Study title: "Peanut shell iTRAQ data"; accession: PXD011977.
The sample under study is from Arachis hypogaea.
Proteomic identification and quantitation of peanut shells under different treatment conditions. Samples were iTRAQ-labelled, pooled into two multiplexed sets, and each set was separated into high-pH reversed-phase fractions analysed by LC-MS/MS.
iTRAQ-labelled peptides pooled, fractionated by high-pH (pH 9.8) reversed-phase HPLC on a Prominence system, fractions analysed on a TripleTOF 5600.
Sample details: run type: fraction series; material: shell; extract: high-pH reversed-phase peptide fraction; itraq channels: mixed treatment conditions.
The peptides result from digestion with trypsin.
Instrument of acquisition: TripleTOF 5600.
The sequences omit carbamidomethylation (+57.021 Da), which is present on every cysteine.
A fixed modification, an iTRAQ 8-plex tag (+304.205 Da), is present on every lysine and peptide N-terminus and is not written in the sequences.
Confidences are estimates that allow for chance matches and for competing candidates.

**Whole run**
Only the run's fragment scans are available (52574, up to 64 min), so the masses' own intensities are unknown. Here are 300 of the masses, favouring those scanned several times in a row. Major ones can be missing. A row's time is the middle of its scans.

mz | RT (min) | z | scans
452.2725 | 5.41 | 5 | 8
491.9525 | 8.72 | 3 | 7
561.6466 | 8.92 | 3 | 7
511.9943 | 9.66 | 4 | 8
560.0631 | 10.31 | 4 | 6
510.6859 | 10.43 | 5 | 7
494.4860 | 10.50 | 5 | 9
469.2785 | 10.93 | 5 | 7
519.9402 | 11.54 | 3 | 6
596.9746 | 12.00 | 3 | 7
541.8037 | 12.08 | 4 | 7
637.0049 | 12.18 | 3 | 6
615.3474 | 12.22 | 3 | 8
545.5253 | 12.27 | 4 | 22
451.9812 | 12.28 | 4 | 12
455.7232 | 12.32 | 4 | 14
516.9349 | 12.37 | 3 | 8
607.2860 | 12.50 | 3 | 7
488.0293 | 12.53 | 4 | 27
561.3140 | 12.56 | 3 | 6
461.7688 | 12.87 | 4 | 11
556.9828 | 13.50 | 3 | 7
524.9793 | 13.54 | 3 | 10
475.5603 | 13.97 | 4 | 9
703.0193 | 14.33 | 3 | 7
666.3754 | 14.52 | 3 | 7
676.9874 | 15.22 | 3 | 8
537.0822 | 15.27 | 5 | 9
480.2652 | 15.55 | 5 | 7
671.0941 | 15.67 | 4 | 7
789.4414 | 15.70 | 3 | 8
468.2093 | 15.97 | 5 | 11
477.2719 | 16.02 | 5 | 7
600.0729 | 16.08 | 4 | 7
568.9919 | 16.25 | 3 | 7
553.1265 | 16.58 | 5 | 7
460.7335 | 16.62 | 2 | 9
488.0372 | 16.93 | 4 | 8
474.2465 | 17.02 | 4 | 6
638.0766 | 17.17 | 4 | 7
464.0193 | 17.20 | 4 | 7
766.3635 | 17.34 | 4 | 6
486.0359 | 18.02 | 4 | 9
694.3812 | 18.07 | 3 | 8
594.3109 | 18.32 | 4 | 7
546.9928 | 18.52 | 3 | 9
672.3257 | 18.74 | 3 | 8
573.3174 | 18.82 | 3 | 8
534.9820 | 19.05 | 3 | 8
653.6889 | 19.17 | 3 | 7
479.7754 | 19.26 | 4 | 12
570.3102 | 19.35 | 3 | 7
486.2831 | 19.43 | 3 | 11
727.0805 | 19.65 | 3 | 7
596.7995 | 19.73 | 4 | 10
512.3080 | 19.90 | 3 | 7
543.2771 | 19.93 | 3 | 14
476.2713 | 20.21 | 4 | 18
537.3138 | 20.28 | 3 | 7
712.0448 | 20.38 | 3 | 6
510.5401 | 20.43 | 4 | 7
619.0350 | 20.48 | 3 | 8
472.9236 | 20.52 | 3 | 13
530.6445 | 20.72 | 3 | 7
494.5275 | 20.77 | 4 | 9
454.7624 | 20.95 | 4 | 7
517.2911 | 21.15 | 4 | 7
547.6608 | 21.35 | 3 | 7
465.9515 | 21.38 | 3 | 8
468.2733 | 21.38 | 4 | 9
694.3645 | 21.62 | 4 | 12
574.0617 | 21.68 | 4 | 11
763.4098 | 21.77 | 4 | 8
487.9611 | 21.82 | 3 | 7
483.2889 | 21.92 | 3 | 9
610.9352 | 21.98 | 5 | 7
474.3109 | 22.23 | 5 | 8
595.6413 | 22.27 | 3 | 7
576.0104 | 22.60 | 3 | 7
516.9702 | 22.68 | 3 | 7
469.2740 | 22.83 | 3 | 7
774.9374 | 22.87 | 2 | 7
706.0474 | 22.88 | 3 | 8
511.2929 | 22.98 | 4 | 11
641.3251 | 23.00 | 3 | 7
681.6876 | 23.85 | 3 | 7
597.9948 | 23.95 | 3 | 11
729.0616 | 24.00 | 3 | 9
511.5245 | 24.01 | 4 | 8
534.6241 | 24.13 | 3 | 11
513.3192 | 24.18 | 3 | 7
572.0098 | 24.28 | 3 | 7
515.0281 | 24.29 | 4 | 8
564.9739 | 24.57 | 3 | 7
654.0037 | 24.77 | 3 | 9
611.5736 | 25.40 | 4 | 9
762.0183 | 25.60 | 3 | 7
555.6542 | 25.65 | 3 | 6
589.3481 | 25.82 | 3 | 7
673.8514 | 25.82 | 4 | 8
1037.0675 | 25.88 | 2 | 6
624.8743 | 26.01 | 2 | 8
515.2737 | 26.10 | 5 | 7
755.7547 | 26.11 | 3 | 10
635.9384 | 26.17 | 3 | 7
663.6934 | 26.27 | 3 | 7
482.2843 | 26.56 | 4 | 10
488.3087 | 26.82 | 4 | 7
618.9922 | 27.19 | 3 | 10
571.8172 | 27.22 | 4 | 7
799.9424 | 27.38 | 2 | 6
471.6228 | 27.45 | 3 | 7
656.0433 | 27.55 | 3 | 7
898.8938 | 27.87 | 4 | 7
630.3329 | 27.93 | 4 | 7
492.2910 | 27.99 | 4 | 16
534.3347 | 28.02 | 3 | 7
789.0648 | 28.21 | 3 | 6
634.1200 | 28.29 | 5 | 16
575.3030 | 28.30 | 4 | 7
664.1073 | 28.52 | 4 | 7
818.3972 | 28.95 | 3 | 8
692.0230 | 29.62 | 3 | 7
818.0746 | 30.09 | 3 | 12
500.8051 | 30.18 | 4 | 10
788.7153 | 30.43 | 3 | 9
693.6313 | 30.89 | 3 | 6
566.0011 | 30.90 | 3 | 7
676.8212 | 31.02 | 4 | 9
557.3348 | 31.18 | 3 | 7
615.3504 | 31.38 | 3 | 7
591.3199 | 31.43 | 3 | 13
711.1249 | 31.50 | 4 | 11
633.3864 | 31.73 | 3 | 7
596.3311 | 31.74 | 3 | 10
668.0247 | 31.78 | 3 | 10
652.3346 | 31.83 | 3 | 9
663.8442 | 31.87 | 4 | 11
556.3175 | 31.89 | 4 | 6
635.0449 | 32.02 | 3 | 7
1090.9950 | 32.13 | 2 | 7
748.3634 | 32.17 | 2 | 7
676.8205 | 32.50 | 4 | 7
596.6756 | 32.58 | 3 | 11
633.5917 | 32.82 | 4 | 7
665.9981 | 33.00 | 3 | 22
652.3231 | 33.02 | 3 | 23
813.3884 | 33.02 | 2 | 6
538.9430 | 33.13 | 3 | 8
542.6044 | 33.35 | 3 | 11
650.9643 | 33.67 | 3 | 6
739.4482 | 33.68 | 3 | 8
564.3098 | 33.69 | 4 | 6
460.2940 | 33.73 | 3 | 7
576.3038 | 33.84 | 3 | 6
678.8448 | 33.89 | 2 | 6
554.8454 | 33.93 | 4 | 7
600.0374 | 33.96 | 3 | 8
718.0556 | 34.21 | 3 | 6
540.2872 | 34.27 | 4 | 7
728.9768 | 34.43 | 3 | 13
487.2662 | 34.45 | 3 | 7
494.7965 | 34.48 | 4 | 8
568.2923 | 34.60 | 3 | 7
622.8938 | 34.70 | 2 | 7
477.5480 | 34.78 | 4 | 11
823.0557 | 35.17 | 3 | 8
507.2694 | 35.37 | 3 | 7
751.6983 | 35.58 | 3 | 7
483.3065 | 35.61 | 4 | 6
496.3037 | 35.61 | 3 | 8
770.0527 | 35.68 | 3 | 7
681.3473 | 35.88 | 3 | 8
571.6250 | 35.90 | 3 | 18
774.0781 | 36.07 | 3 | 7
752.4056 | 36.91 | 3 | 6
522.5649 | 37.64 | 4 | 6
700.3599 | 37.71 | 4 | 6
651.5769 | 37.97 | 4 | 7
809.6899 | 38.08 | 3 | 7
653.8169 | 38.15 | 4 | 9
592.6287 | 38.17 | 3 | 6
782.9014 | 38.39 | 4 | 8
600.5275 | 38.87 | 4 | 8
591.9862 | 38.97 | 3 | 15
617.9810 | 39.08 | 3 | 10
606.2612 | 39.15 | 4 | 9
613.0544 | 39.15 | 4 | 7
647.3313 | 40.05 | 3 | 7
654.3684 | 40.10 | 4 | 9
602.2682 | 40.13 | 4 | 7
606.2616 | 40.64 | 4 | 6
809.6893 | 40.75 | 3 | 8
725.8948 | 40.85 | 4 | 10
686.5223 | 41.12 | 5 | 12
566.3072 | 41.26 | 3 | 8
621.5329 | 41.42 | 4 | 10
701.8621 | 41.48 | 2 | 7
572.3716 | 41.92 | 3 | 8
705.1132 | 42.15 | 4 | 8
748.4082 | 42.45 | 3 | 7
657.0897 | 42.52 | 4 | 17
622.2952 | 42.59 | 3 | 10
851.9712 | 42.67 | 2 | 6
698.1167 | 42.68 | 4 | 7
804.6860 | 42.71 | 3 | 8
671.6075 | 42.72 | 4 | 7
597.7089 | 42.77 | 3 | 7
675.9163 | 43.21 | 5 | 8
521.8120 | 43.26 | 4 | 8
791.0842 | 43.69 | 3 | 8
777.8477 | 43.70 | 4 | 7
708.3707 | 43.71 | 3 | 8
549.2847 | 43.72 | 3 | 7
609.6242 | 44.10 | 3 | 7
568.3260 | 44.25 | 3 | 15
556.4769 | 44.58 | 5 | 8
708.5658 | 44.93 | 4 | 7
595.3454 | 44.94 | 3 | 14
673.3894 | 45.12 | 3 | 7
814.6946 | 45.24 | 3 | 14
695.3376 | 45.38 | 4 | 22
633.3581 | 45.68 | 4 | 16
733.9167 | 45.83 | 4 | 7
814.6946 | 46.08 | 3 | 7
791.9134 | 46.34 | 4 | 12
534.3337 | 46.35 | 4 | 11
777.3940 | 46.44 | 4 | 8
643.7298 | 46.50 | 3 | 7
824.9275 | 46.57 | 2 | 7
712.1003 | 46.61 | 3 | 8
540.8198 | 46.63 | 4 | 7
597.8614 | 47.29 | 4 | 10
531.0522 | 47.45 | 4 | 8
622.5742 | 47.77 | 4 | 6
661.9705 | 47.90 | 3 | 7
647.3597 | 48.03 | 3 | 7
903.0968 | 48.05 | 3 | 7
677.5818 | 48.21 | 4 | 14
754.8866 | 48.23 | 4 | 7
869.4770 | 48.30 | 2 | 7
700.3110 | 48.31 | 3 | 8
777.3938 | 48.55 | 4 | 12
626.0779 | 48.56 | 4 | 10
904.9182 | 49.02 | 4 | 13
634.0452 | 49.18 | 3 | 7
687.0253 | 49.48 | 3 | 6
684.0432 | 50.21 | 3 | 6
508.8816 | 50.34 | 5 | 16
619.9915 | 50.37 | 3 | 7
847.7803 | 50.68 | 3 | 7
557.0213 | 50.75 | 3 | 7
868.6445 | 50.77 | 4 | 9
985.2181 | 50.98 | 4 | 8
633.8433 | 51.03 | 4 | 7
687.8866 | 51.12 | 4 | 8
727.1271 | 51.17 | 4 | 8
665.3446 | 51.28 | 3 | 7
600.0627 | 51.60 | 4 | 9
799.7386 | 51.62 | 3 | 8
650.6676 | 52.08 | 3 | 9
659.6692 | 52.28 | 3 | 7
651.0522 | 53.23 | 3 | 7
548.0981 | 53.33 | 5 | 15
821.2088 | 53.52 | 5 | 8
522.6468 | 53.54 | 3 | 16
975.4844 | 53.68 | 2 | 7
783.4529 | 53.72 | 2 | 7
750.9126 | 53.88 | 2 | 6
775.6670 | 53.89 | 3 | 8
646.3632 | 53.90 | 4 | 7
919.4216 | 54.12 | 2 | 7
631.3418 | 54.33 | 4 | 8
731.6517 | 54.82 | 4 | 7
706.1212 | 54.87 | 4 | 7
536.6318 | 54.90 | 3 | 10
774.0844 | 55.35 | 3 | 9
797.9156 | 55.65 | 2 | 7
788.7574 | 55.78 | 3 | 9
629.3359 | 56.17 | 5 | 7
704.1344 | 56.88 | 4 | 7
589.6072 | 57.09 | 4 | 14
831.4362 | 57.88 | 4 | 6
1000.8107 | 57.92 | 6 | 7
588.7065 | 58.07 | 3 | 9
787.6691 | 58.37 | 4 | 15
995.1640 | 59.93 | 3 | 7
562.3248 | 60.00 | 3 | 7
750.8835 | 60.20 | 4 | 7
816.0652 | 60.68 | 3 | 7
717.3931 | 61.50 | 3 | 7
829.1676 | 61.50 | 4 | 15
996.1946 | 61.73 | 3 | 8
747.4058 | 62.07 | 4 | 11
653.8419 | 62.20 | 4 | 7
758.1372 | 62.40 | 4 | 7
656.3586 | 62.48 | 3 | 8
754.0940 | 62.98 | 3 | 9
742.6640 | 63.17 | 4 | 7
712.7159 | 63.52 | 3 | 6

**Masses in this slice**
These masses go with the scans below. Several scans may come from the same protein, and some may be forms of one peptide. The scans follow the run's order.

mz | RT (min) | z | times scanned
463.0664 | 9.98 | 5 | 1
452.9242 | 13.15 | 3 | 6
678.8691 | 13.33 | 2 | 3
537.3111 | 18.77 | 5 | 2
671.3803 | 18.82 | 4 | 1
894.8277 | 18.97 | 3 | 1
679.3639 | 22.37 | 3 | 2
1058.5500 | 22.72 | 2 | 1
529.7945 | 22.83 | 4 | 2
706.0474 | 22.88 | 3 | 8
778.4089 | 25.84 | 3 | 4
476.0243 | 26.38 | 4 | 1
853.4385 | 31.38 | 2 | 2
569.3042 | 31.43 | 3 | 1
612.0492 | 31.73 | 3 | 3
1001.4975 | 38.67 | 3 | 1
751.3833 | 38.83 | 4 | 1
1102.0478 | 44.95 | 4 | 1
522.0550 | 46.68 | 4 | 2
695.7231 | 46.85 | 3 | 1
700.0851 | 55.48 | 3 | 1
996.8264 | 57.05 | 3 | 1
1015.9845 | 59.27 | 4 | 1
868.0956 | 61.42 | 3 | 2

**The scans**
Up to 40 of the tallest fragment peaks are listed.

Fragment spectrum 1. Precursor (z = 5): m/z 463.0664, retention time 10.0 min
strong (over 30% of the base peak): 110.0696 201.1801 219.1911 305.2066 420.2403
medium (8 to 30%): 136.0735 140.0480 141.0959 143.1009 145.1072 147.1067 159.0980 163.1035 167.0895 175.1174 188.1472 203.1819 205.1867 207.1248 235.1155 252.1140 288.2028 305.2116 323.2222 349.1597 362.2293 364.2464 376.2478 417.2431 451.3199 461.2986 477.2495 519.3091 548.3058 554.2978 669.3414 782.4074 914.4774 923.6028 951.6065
Ion assignments:
- H immonium, 110.0696
- b(1), 420.2403
- y(2), 288.2028
- b(3), 951.6065
- y(1), 175.1174
- y(4), 554.2978
- b(2), 519.3091
- y(3), 417.2431
- intact tag, 305.2116
- y(6), 782.4074
- a(3), 923.6028
- y(5), 669.3414
- PHN internal, 349.1597
Potential peptides:
1) DVKPHNVMIDHELR (99%)

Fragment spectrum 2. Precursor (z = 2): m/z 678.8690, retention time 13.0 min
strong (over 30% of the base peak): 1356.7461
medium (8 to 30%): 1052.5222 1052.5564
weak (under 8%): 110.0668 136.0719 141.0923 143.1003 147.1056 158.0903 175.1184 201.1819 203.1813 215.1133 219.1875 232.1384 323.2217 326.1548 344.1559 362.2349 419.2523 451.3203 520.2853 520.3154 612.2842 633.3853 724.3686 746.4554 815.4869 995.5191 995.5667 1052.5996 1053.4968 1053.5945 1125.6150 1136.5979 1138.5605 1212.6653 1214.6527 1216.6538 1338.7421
Ion assignments:
- p, 1356.7461
- y(2), 232.1384
- b(4), 633.3853
- b(1), 362.2349
- y(1), 175.1184
- b(6)-H2O, 815.4869
- b(2), 419.2523
- b(8), 1125.6150
- y(9), 995.5191
- y(6), 724.3686
- y(1)-NH3, 158.0903
- y(3)-NH3, 344.1559
- y(2)-NH3, 215.1133
Potential peptides:
1) GGTLISYEGR (90%)

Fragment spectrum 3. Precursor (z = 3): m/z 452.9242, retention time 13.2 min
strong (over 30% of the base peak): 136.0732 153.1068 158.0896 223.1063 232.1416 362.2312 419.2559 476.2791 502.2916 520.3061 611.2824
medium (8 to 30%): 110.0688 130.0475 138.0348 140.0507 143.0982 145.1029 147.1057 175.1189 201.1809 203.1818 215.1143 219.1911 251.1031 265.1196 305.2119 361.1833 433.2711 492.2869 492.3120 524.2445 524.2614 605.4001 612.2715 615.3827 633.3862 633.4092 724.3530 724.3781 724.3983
The same neutral mass as scan 2, in a different charge state and at about the same time. The peaks in common include scan 2's b(1), b(2), b(4), y(1), y(2) and y(6).
Ion assignments:
- y(5), 611.2824
- b(3), 520.3061
- b(3)-H2O, 502.2916
- b(2), 419.2559
- SY-CO internal, 223.1063
- Y immonium, 136.0732
- y(2), 232.1416
- b(1), 362.2312
- y(1)-NH3, 158.0896
- b(4), 633.3862
- y(4), 524.2445
- y(6), 724.3530
- a(3), 492.3120
- y(3), 361.1833
- y(1), 175.1189
- SY internal, 251.1031
- y(2)-NH3, 215.1143
- intact tag, 305.2119
- b(4)-H2O, 615.3827
Potential peptides:
1) GGTLISYEGR (99%)

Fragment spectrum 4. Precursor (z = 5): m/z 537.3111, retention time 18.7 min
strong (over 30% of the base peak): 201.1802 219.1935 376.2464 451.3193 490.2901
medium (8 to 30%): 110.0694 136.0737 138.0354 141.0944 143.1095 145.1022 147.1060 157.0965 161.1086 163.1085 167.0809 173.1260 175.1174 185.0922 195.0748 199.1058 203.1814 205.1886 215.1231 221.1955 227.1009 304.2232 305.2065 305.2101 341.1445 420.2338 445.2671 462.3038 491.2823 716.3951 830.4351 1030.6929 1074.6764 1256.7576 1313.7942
Ion assignments:
- b(2), 490.2901
- b(1), 376.2464
- y(1), 451.3193
- intact tag, 305.2101
- b(5), 830.4351
- NPE internal, 341.1445
- a(2), 462.3038
- b(4), 716.3951
- y(6), 1313.7942
- y(3), 1030.6929
- y(5), 1256.7576
Potential peptides:
1) ANPENPSIELGPEFKK (99%)

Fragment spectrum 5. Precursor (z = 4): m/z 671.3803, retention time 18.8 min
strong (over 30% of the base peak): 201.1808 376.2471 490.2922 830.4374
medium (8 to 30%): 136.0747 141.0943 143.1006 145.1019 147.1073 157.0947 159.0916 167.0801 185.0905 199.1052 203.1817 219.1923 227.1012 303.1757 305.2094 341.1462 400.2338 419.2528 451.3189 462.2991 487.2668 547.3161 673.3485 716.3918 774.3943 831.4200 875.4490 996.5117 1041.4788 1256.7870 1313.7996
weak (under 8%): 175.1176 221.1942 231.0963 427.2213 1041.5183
The same neutral mass as scan 4, in a different charge state and at about the same time. Shared peaks include scan 4's b(1), b(2), b(4), b(5), y(1) and y(6).
Ion assignments:
- b(2), 490.2922
- b(5), 830.4374
- b(1), 376.2471
- y(1), 451.3189
- b(4), 716.3918
- y(6), 1313.7996
- NPE internal, 341.1462
- y(5), 1256.7870
- b(7)-H2O, 996.5117
- a(2), 462.2991
- PSIE internal, 427.2213
Potential peptides:
1) ANPENPSIELGPEFKK (90%)
Probably co-isolated: NQYDTDVTTWSPAGR [z=3] - y(1) 175.1176, y(3) 303.1757, y(4) 400.2338, y(5) 487.2668, b(2) 547.3161, y(7) 774.3943, b(6) 1041.4788

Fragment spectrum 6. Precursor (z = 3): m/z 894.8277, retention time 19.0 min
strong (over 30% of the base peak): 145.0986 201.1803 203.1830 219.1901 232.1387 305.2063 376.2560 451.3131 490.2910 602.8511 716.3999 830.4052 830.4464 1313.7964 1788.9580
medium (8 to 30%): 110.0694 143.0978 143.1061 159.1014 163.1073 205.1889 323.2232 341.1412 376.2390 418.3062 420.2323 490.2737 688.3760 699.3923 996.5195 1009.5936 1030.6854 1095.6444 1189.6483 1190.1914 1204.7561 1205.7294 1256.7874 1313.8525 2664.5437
The same neutral mass as scan 5, in a different charge state and at about the same time. Shared peaks include scan 5's b(1), b(2), b(4), b(5), y(1), y(5) and y(6).
Ion assignments:
- b(2), 490.2910
- b(5), 830.4464
- y(1), 451.3131
- b(4), 716.3999
- b(1), 376.2560
- y(6), 1313.7964
- b(7)-H2O, 996.5195
- y(3), 1030.6854
- y(5), 1256.7874
Potential peptides:
1) ANPENPSIELGPEFKK (99%)

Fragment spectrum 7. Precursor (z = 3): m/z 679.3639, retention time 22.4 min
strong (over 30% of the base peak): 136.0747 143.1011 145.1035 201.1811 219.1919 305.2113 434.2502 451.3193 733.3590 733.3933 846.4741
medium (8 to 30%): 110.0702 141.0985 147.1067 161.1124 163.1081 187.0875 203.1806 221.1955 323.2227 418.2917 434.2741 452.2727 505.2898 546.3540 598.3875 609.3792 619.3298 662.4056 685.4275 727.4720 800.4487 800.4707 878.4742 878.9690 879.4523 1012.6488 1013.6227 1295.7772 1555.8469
Ion assignments:
- Y immonium, 136.0747
- y(1), 451.3193
- b(1), 434.2502
- intact tag, 305.2113
- b(5), 846.4741
- y(2), 598.3875
- b(3), 619.3298
- y(4), 800.4487
- b(2), 505.2898
- y(3), 685.4275
Potential peptides:
1) EANNLYNLN(deam)SFK (95%)

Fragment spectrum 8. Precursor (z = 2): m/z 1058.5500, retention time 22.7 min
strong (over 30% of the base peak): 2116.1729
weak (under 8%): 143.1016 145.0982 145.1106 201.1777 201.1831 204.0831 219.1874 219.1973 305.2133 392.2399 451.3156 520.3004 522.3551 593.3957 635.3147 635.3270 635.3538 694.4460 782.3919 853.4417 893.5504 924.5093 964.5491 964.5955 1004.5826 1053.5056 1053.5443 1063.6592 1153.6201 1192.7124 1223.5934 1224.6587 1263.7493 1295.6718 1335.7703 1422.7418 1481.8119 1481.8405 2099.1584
Ion assignments:
- y(1), 451.3156
- b(7), 1053.5056
- b(3), 635.3270
- b(1), 392.2399
- y(2), 522.3551
- b(4), 782.3919
- b(5), 853.4417
- intact tag, 305.2133
- y(6), 893.5504
- y(3), 593.3957
- y(4), 694.4460
- b(11), 1422.7418
- b(2), 520.3004
- y(8), 1063.6592
- y(12), 1481.8405
Potential peptides:
1) SQDFAAEVAAQTAAK (99%)

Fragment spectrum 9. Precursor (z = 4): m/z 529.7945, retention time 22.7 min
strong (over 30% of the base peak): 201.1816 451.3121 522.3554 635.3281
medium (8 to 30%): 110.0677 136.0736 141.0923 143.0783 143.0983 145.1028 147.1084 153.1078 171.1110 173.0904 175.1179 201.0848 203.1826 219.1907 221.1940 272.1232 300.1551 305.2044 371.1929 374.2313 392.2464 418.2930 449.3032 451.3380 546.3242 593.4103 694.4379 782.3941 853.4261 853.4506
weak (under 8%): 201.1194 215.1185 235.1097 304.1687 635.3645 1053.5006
Same neutral mass as scan 8, in a different charge state and at about the same time. Recurring here: scan 8's b(1), b(3), b(4), b(5), b(7), y(1), y(2) and y(4).
Ion assignments:
- b(3), 635.3281
- y(1), 451.3121
- y(2), 522.3554
- b(1), 392.2464
- b(4), 782.3941
- AEV internal, 300.1551
- y(4), 694.4379
- AAEV internal, 371.1929
- AAE internal, 272.1232
- b(5), 853.4261
- b(7), 1053.5006
Potential peptides:
1) SQDFAAEVAAQTAAK (99%)

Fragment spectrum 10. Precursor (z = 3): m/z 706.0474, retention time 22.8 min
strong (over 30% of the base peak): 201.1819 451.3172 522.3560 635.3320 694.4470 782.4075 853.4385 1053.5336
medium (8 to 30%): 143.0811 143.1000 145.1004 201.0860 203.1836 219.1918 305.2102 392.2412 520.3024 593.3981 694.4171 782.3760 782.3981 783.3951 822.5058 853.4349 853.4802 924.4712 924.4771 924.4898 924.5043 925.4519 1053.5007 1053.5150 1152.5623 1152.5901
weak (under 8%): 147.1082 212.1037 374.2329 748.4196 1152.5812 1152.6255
The same neutral mass as scan 9, in a different charge state and at about the same time. The peaks in common include scan 9's b(1), b(3), b(4), b(5), b(7), y(1), y(2) and y(4).
Ion assignments:
- b(3), 635.3320
- y(2), 522.3560
- y(1), 451.3172
- y(4), 694.4470
- b(6), 924.4712
- y(3), 593.3981
- b(5), 853.4349
- intact tag, 305.2102
- b(1), 392.2412
- b(7), 1053.5150
- b(2), 520.3024
- b(4), 782.3981
- y(5), 822.5058
- b(8), 1152.5812
Potential peptides:
1) SQDFAAEVAAQTAAK (99%)

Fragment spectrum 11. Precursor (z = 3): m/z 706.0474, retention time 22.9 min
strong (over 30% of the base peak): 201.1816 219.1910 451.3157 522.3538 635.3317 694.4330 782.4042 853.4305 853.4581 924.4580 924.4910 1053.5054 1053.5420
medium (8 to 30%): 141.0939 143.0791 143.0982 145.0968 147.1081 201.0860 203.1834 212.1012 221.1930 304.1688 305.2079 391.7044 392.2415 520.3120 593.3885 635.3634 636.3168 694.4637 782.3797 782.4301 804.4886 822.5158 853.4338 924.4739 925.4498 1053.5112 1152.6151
The same precursor as scan 10 and at about the same time. The peaks in common include scan 10's b(4), b(5), b(6), b(7), y(1), y(2), y(3) and y(4).
Ion assignments:
- b(3), 635.3317
- y(2), 522.3538
- y(1), 451.3157
- b(4), 782.4042
- y(4), 694.4330
- b(5), 853.4338
- y(3), 593.3885
- b(6), 924.4739
- b(7), 1053.5112
- b(1), 392.2415
- b(2), 520.3120
- y(5)-H2O, 804.4886
Potential peptides:
1) SQDFAAEVAAQTAAK (99%)

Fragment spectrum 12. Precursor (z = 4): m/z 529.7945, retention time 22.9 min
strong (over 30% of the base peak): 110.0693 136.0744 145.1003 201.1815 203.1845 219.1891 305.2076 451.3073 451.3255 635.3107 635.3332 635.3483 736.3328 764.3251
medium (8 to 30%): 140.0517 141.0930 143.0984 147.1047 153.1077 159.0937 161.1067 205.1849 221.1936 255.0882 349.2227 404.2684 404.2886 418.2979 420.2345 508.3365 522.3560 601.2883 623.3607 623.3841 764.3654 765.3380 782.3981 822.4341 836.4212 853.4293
The same precursor as scan 9 and at about the same time. Shared peaks include scan 9's b(3), b(4), b(5) and y(2).
Ion assignments:
- y(1), 451.3255
- b(3), 635.3332
- y(2), 522.3560
- b(4), 782.3981
- y(10)-H2O 2+, 623.3607
- b(5), 853.4293
- b(5)-NH3, 836.4212
Potential peptides:
1) SQDFAAEVAAQTAAK (90%)

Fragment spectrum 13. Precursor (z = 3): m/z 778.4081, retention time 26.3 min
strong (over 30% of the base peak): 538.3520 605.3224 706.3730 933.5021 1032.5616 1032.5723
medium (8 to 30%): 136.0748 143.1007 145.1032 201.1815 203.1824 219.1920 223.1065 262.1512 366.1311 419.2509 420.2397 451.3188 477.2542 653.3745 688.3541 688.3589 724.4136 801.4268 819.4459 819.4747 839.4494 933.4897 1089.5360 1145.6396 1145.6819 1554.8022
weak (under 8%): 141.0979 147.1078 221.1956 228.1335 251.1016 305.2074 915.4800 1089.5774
Ion assignments: no assignments
Potential peptides: no reliable match

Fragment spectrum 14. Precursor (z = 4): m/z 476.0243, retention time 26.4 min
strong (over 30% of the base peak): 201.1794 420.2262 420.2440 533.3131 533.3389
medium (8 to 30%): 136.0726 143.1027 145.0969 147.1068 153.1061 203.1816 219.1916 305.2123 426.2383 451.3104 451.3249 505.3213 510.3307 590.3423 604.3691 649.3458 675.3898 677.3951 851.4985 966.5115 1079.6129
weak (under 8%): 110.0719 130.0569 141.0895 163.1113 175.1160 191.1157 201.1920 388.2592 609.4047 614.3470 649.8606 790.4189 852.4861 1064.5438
Ion assignments:
- b(1), 420.2440
- b(2), 533.3389
- b(3), 604.3691
- y(4), 851.4985
- y(5), 966.5115
- y(6), 1079.6129
- y(1), 451.3249
- b(4), 675.3898
- a(2), 505.3213
- y(8) 2+, 649.3458
Potential peptides:
1) DIAAFLDERDK (99%)

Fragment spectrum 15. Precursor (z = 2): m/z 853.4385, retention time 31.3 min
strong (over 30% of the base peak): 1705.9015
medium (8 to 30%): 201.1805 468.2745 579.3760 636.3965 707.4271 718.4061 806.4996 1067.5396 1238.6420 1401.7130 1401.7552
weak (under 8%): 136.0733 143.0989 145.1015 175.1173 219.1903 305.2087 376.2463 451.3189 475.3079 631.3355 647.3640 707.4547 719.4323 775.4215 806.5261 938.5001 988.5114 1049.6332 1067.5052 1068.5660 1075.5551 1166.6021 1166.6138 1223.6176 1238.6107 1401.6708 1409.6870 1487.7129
Ion assignments:
- y(6), 718.4061
- b(1), 468.2745
- y(1), 175.1173
- y(10), 1238.6107
- y(9), 1075.5551
- intact tag, 305.2087
- Y immonium, 136.0733
- b(2), 631.3355
Potential peptides:
1) YYLEDTSEILR (90%)

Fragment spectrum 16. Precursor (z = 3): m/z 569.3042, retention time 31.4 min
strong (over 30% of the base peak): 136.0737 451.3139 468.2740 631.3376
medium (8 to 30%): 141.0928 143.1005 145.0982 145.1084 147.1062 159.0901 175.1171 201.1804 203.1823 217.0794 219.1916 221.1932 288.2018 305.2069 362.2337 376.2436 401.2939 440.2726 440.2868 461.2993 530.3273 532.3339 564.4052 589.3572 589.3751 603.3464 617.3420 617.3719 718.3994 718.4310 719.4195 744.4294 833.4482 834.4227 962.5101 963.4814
The same neutral mass as scan 15, in a different charge state and at about the same time. Recurring here: scan 15's b(1), b(2), y(1) and y(6).
Ion assignments:
- b(1), 468.2740
- b(2), 631.3376
- Y immonium, 136.0737
- y(7), 833.4482
- y(1), 175.1171
- y(5), 617.3719
- a(2), 603.3464
- y(6), 718.3994
- y(2), 288.2018
- DT internal, 217.0794
- y(3), 401.2939
- a(1), 440.2868
- b(3), 744.4294
- y(4), 530.3273
Potential peptides:
1) YYLEDTSEILR (99%)

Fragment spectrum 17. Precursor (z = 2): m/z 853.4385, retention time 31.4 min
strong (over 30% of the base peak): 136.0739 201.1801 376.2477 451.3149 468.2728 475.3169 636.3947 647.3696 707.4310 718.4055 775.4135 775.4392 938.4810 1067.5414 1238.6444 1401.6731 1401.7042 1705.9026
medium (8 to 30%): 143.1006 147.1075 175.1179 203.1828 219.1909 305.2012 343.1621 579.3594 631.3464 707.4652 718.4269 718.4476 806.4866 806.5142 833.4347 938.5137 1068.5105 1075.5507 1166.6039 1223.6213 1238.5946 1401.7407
The same precursor as scan 15 and at about the same time. Recurring here: scan 15's b(1), b(2), y(1), y(6) and y(9).
Ion assignments:
- y(6), 718.4055
- b(1), 468.2728
- Y immonium, 136.0739
- y(10), 1238.6444
- y(1), 175.1179
- y(9), 1075.5507
- y(7), 833.4347
- b(2), 631.3464
Potential peptides:
1) YYLEDTSEILR (99%)

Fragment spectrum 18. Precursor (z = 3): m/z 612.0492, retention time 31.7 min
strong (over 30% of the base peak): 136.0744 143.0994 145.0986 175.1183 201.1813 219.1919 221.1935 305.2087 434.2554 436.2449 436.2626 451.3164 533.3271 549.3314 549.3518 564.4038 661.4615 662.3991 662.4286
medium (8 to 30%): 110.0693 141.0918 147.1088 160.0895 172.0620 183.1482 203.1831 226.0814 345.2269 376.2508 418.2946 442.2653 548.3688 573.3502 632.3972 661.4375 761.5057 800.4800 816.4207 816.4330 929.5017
Ion assignments:
- y(1), 451.3164
- b(2), 549.3314
- b(1), 436.2449
- y(3), 661.4615
- b(3), 662.4286
- y(2), 564.4038
Potential peptides:
1) MIIVGNQLPLK (99%)

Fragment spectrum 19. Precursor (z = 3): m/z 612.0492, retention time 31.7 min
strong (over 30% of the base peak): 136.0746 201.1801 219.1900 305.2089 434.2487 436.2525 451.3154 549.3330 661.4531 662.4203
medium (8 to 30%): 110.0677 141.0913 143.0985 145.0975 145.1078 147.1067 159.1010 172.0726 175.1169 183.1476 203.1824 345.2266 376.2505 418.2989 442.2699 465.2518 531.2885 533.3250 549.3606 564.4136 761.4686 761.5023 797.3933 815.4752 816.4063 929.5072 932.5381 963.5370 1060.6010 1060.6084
The same precursor as scan 18 and at about the same time. Shared peaks include scan 18's b(1), b(2), b(3), y(1) and y(3).
Ion assignments:
- b(2), 549.3330
- y(3), 661.4531
- b(1), 436.2525
- b(3), 662.4203
- y(1), 451.3154
- intact tag, 305.2089
- b(7), 1060.6084
- GN internal, 172.0726
- b(6), 932.5381
Potential peptides:
1) MIIVGNQLPLK (99%)

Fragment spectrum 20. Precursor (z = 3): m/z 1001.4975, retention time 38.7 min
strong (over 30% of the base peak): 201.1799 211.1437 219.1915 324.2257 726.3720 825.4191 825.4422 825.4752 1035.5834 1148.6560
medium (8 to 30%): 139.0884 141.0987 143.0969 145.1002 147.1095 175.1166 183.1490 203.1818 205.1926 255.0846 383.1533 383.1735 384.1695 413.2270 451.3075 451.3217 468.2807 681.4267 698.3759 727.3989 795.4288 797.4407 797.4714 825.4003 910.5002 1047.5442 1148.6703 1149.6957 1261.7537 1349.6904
Ion assignments:
- b(4), 726.3720
- b(5), 825.4422
- b(7), 1035.5834
- b(8), 1148.6560
- y(1), 451.3217
- y(5), 910.5002
- b(9), 1261.7537
- b(1), 468.2807
- y(6), 1047.5442
Potential peptides:
1) YGSNVPLLLMNSFNTHDDTQK (90%)

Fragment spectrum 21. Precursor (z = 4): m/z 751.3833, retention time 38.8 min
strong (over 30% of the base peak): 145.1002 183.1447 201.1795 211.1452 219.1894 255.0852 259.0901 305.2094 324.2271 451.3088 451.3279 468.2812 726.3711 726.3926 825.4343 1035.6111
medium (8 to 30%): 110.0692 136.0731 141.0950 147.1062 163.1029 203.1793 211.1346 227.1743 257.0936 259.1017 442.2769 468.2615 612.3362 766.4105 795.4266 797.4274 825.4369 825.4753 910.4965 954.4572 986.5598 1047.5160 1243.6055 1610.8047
Same neutral mass as scan 20, at another charge and at about the same time. The peaks in common include that scan's b(1), b(4) and b(5).
Ion assignments:
- b(4), 726.3711
- b(1), 468.2812
- H immonium, 110.0692
- b(3), 612.3362
- b(5), 825.4369
- Y immonium, 136.0731
Potential peptides:
1) YGSNVPLLLMNSFNTHDDTQK (60%)
2) another sequence or form (40%)

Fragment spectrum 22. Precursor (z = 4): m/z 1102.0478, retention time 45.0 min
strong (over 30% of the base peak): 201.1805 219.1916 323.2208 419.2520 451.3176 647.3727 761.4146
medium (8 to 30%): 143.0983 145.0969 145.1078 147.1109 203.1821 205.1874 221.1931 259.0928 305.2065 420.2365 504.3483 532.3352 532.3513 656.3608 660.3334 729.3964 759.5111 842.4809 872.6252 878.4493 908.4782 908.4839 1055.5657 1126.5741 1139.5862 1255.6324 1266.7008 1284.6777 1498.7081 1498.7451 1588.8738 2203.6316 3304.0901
Ion assignments: no assignments
Potential peptides: no reliable match

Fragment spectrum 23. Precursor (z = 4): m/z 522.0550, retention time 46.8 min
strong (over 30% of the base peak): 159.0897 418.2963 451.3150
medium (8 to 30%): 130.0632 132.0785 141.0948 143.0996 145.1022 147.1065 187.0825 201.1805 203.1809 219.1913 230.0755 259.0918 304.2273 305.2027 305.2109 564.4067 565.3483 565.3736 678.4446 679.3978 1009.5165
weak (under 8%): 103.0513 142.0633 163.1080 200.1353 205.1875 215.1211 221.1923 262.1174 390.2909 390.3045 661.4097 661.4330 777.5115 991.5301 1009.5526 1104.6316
Ion assignments:
- W immonium, 159.0897
- b(1), 418.2963
- y(1), 451.3150
- y(3), 678.4446
- intact tag, 305.2109
- b(2), 565.3736
- b(3), 679.3978
- NN(deam) internal, 230.0755
- b(6), 1009.5165
- y(2), 564.4067
- FN internal, 262.1174
- b(3)-H2O, 661.4097
- a(1), 390.3045
- y(4), 777.5115
- b(6)-H2O, 991.5301
Potential peptides:
1) IFNTNN(deam)LWVNLK (35%)
2) IFNTN(deam)NLWVNLK (35%)
3) IFNTNNLWVNLK isolated at M+1 (30%)

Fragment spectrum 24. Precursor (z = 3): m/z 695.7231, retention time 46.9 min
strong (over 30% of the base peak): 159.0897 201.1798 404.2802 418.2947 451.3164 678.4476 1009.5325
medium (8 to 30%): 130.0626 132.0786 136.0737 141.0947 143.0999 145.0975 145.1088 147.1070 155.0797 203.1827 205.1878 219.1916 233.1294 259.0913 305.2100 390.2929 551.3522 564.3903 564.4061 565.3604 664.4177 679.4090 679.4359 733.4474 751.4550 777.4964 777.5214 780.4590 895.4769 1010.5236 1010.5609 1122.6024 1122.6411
Ion assignments:
- W immonium, 159.0897
- b(1), 418.2947
- y(1), 451.3164
- b(6), 1009.5325
- y(3), 678.4476
- b(7), 1122.6024
- b(3), 679.4090
- b(2), 565.3604
- y(2), 564.4061
- y(4), 777.5214
- b(4), 780.4590
- b(5), 895.4769
Potential peptides:
1) IFNTN(deam)NLWVNLK (80%)
2) IFNTNN(deam)LWVNLK (15%)

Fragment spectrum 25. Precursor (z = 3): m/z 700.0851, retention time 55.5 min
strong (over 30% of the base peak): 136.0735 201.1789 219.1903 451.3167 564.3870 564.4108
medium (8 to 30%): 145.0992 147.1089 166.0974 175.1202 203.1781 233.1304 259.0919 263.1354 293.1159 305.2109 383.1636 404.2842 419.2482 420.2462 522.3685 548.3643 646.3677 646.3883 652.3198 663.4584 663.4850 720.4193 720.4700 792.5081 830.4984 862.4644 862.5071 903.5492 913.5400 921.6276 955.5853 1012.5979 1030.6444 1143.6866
Ion assignments:
- y(1), 451.3167
- Y immonium, 136.0735
- y(2), 564.4108
- b(6)-H2O, 913.5400
- b(8), 1143.6866
- intact tag, 305.2109
- b(7)-H2O, 1012.5979
- b(3), 646.3883
- b(5), 830.4984
- y(3), 663.4584
- y(5), 955.5853
- y(4), 792.5081
- b(1), 419.2482
Potential peptides:
1) NVQIATVLYEVLK (99%)

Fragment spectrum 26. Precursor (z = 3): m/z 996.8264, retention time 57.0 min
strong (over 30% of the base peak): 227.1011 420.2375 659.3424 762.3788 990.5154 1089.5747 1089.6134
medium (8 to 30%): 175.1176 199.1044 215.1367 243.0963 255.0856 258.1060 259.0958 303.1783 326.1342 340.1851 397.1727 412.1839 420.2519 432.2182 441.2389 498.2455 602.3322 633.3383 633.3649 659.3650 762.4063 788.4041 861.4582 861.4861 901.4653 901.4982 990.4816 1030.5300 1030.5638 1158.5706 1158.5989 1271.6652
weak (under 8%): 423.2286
Ion assignments:
- b(7), 1089.5747
- b(6), 990.5154
- PE internal, 227.1011
- y(6), 659.3424
- b(1), 420.2375
- y(2), 303.1783
- b(4), 762.4063
- y(8), 901.4653
- b(5), 861.4582
- y(7), 788.4041
- y(3), 432.2182
- PEI internal, 340.1851
- y(1), 175.1176
- b(3), 633.3383
- y(9), 1030.5300
- y(10), 1158.5706
- y(5), 602.3322
- y(11), 1271.6652
- QE internal, 258.1060
- IT internal, 215.1367
Potential peptides:
1) DVNEVEVPEITSTLQELEGAVEQR (99%)

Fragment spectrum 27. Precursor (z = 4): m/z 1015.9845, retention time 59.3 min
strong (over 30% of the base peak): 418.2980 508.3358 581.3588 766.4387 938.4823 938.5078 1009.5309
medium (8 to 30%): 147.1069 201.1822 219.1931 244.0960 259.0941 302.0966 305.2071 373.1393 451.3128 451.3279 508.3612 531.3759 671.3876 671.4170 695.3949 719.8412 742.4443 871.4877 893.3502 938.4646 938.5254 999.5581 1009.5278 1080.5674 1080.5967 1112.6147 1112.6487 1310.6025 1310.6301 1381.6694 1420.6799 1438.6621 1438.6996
Ion assignments:
- b(1), 418.2980
- b(2), 581.3588
- b(5), 766.4387
- b(7), 938.4823
- y(2), 508.3358
- y(4), 742.4443
- EE internal, 259.0941
- b(8), 1009.5278
- y(1), 451.3128
- b(4), 695.3949
- y(7), 1112.6147
- y(5), 871.4877
- ADD internal, 302.0966
- b(12), 1381.6694
- y(6), 999.5581
- b(9), 1080.5674
- b(13)-H2O, 1420.6799
- b(11), 1310.6301
- b(13), 1438.6621
Potential peptides:
1) IYGGAGDAADDAGVAAAGDELNEEVAEILQEAYGK (90%)

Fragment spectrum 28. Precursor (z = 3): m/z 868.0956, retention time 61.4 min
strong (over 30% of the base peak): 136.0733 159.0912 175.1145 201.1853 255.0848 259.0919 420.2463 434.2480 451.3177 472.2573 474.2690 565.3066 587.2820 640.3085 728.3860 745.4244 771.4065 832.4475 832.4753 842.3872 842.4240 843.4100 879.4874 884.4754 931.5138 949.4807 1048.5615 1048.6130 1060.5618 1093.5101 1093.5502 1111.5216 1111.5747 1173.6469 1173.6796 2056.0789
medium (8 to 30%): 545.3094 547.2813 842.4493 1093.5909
Ion assignments: no assignments
Potential peptides: not identified

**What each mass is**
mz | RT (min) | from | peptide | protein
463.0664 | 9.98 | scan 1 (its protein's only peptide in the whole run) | DVKPHNVMIDHELR | Casein kinase II subunit alpha (A0A445ETE7) (rests on one peptide)
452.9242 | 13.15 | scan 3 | GGTLISYEGR | UTP--glucose-1-phosphate uridylyltransferase (A0A445DQ58)
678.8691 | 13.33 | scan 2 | GGTLISYEGR | UTP--glucose-1-phosphate uridylyltransferase (A0A445DQ58)
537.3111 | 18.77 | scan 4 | ANPENPSIELGPEFKK | UTP--glucose-1-phosphate uridylyltransferase (A0A445DQ58)
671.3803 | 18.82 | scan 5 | ANPENPSIELGPEFKK | UTP--glucose-1-phosphate uridylyltransferase (A0A445DQ58)
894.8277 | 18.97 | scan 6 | ANPENPSIELGPEFKK | UTP--glucose-1-phosphate uridylyltransferase (A0A445DQ58)
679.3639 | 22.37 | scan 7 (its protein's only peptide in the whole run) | EANNLYNLN(deam)SFK | Ribosomal eL28/Mak16 domain-containing protein (A0A445CFG7) (rests on one peptide)
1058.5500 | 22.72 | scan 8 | SQDFAAEVAAQTAAK | EFTS
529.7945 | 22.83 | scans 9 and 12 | SQDFAAEVAAQTAAK | EFTS
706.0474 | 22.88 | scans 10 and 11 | SQDFAAEVAAQTAAK | EFTS
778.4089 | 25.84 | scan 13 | not assigned | -
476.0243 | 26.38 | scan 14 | DIAAFLDERDK | EFTS
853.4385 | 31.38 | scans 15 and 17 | YYLEDTSEILR | alpha,alpha-trehalose-phosphate synthase (UDP-forming) (A0A6B9VFY2)
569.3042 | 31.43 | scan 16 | YYLEDTSEILR | alpha,alpha-trehalose-phosphate synthase (UDP-forming) (A0A6B9VFY2)
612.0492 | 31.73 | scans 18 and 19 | MIIVGNQLPLK | alpha,alpha-trehalose-phosphate synthase (UDP-forming) (A0A6B9VFY2)
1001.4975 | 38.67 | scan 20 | YGSNVPLLLMNSFNTHDDTQK | UTP--glucose-1-phosphate uridylyltransferase (A0A445DQ58)
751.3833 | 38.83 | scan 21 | YGSNVPLLLMNSFNTHDDTQK (uncertain) | UTP--glucose-1-phosphate uridylyltransferase (A0A445DQ58), if the peptide is right
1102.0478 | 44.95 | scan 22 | not assigned | -
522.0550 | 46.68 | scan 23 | IFNTNN(deam)LWVNLK (modification uncertain) | UTP--glucose-1-phosphate uridylyltransferase (A0A445DQ58)
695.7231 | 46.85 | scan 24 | IFNTN(deam)NLWVNLK (site uncertain) | UTP--glucose-1-phosphate uridylyltransferase (A0A445DQ58)
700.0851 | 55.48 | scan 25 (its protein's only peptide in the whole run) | NVQIATVLYEVLK | 1,3-beta-glucan synthase (A0A445EV32) (rests on one peptide)
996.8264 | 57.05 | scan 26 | DVNEVEVPEITSTLQELEGAVEQR | EFTS
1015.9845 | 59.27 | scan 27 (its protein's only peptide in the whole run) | IYGGAGDAADDAGVAAAGDELNEEVAEILQEAYGK | Plant intracellular Ras-group-related LRR protein (A0A445AAT3) (rests on one peptide)
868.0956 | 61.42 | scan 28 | not assigned | -

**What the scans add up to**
- Scans 2, 3, 4, 5, 6, 20, 23 and 24: 4 peptides of UTP--glucose-1-phosphate uridylyltransferase (Ahy_A03g011249, A0A445DQ58). These scans cover residues 131-151, 263-272, 297-308 and 393-408 of its 475 residues. Scan 21 may belong here too.
- Scans 8, 9, 10, 11, 12, 14 and 26: 3 peptides of Elongation factor Ts, mitochondrial (EFTS, A0A444YZQ9). These scans cover residues 361-371, 435-458 and 954-968 of its 1201 residues.
- Scans 15, 16, 17, 18 and 19: 2 peptides of alpha,alpha-trehalose-phosphate synthase (UDP-forming) (DS421_19g672170, A0A6B9VFY2). These scans cover residues 61-71 and 821-831 of its 855 residues.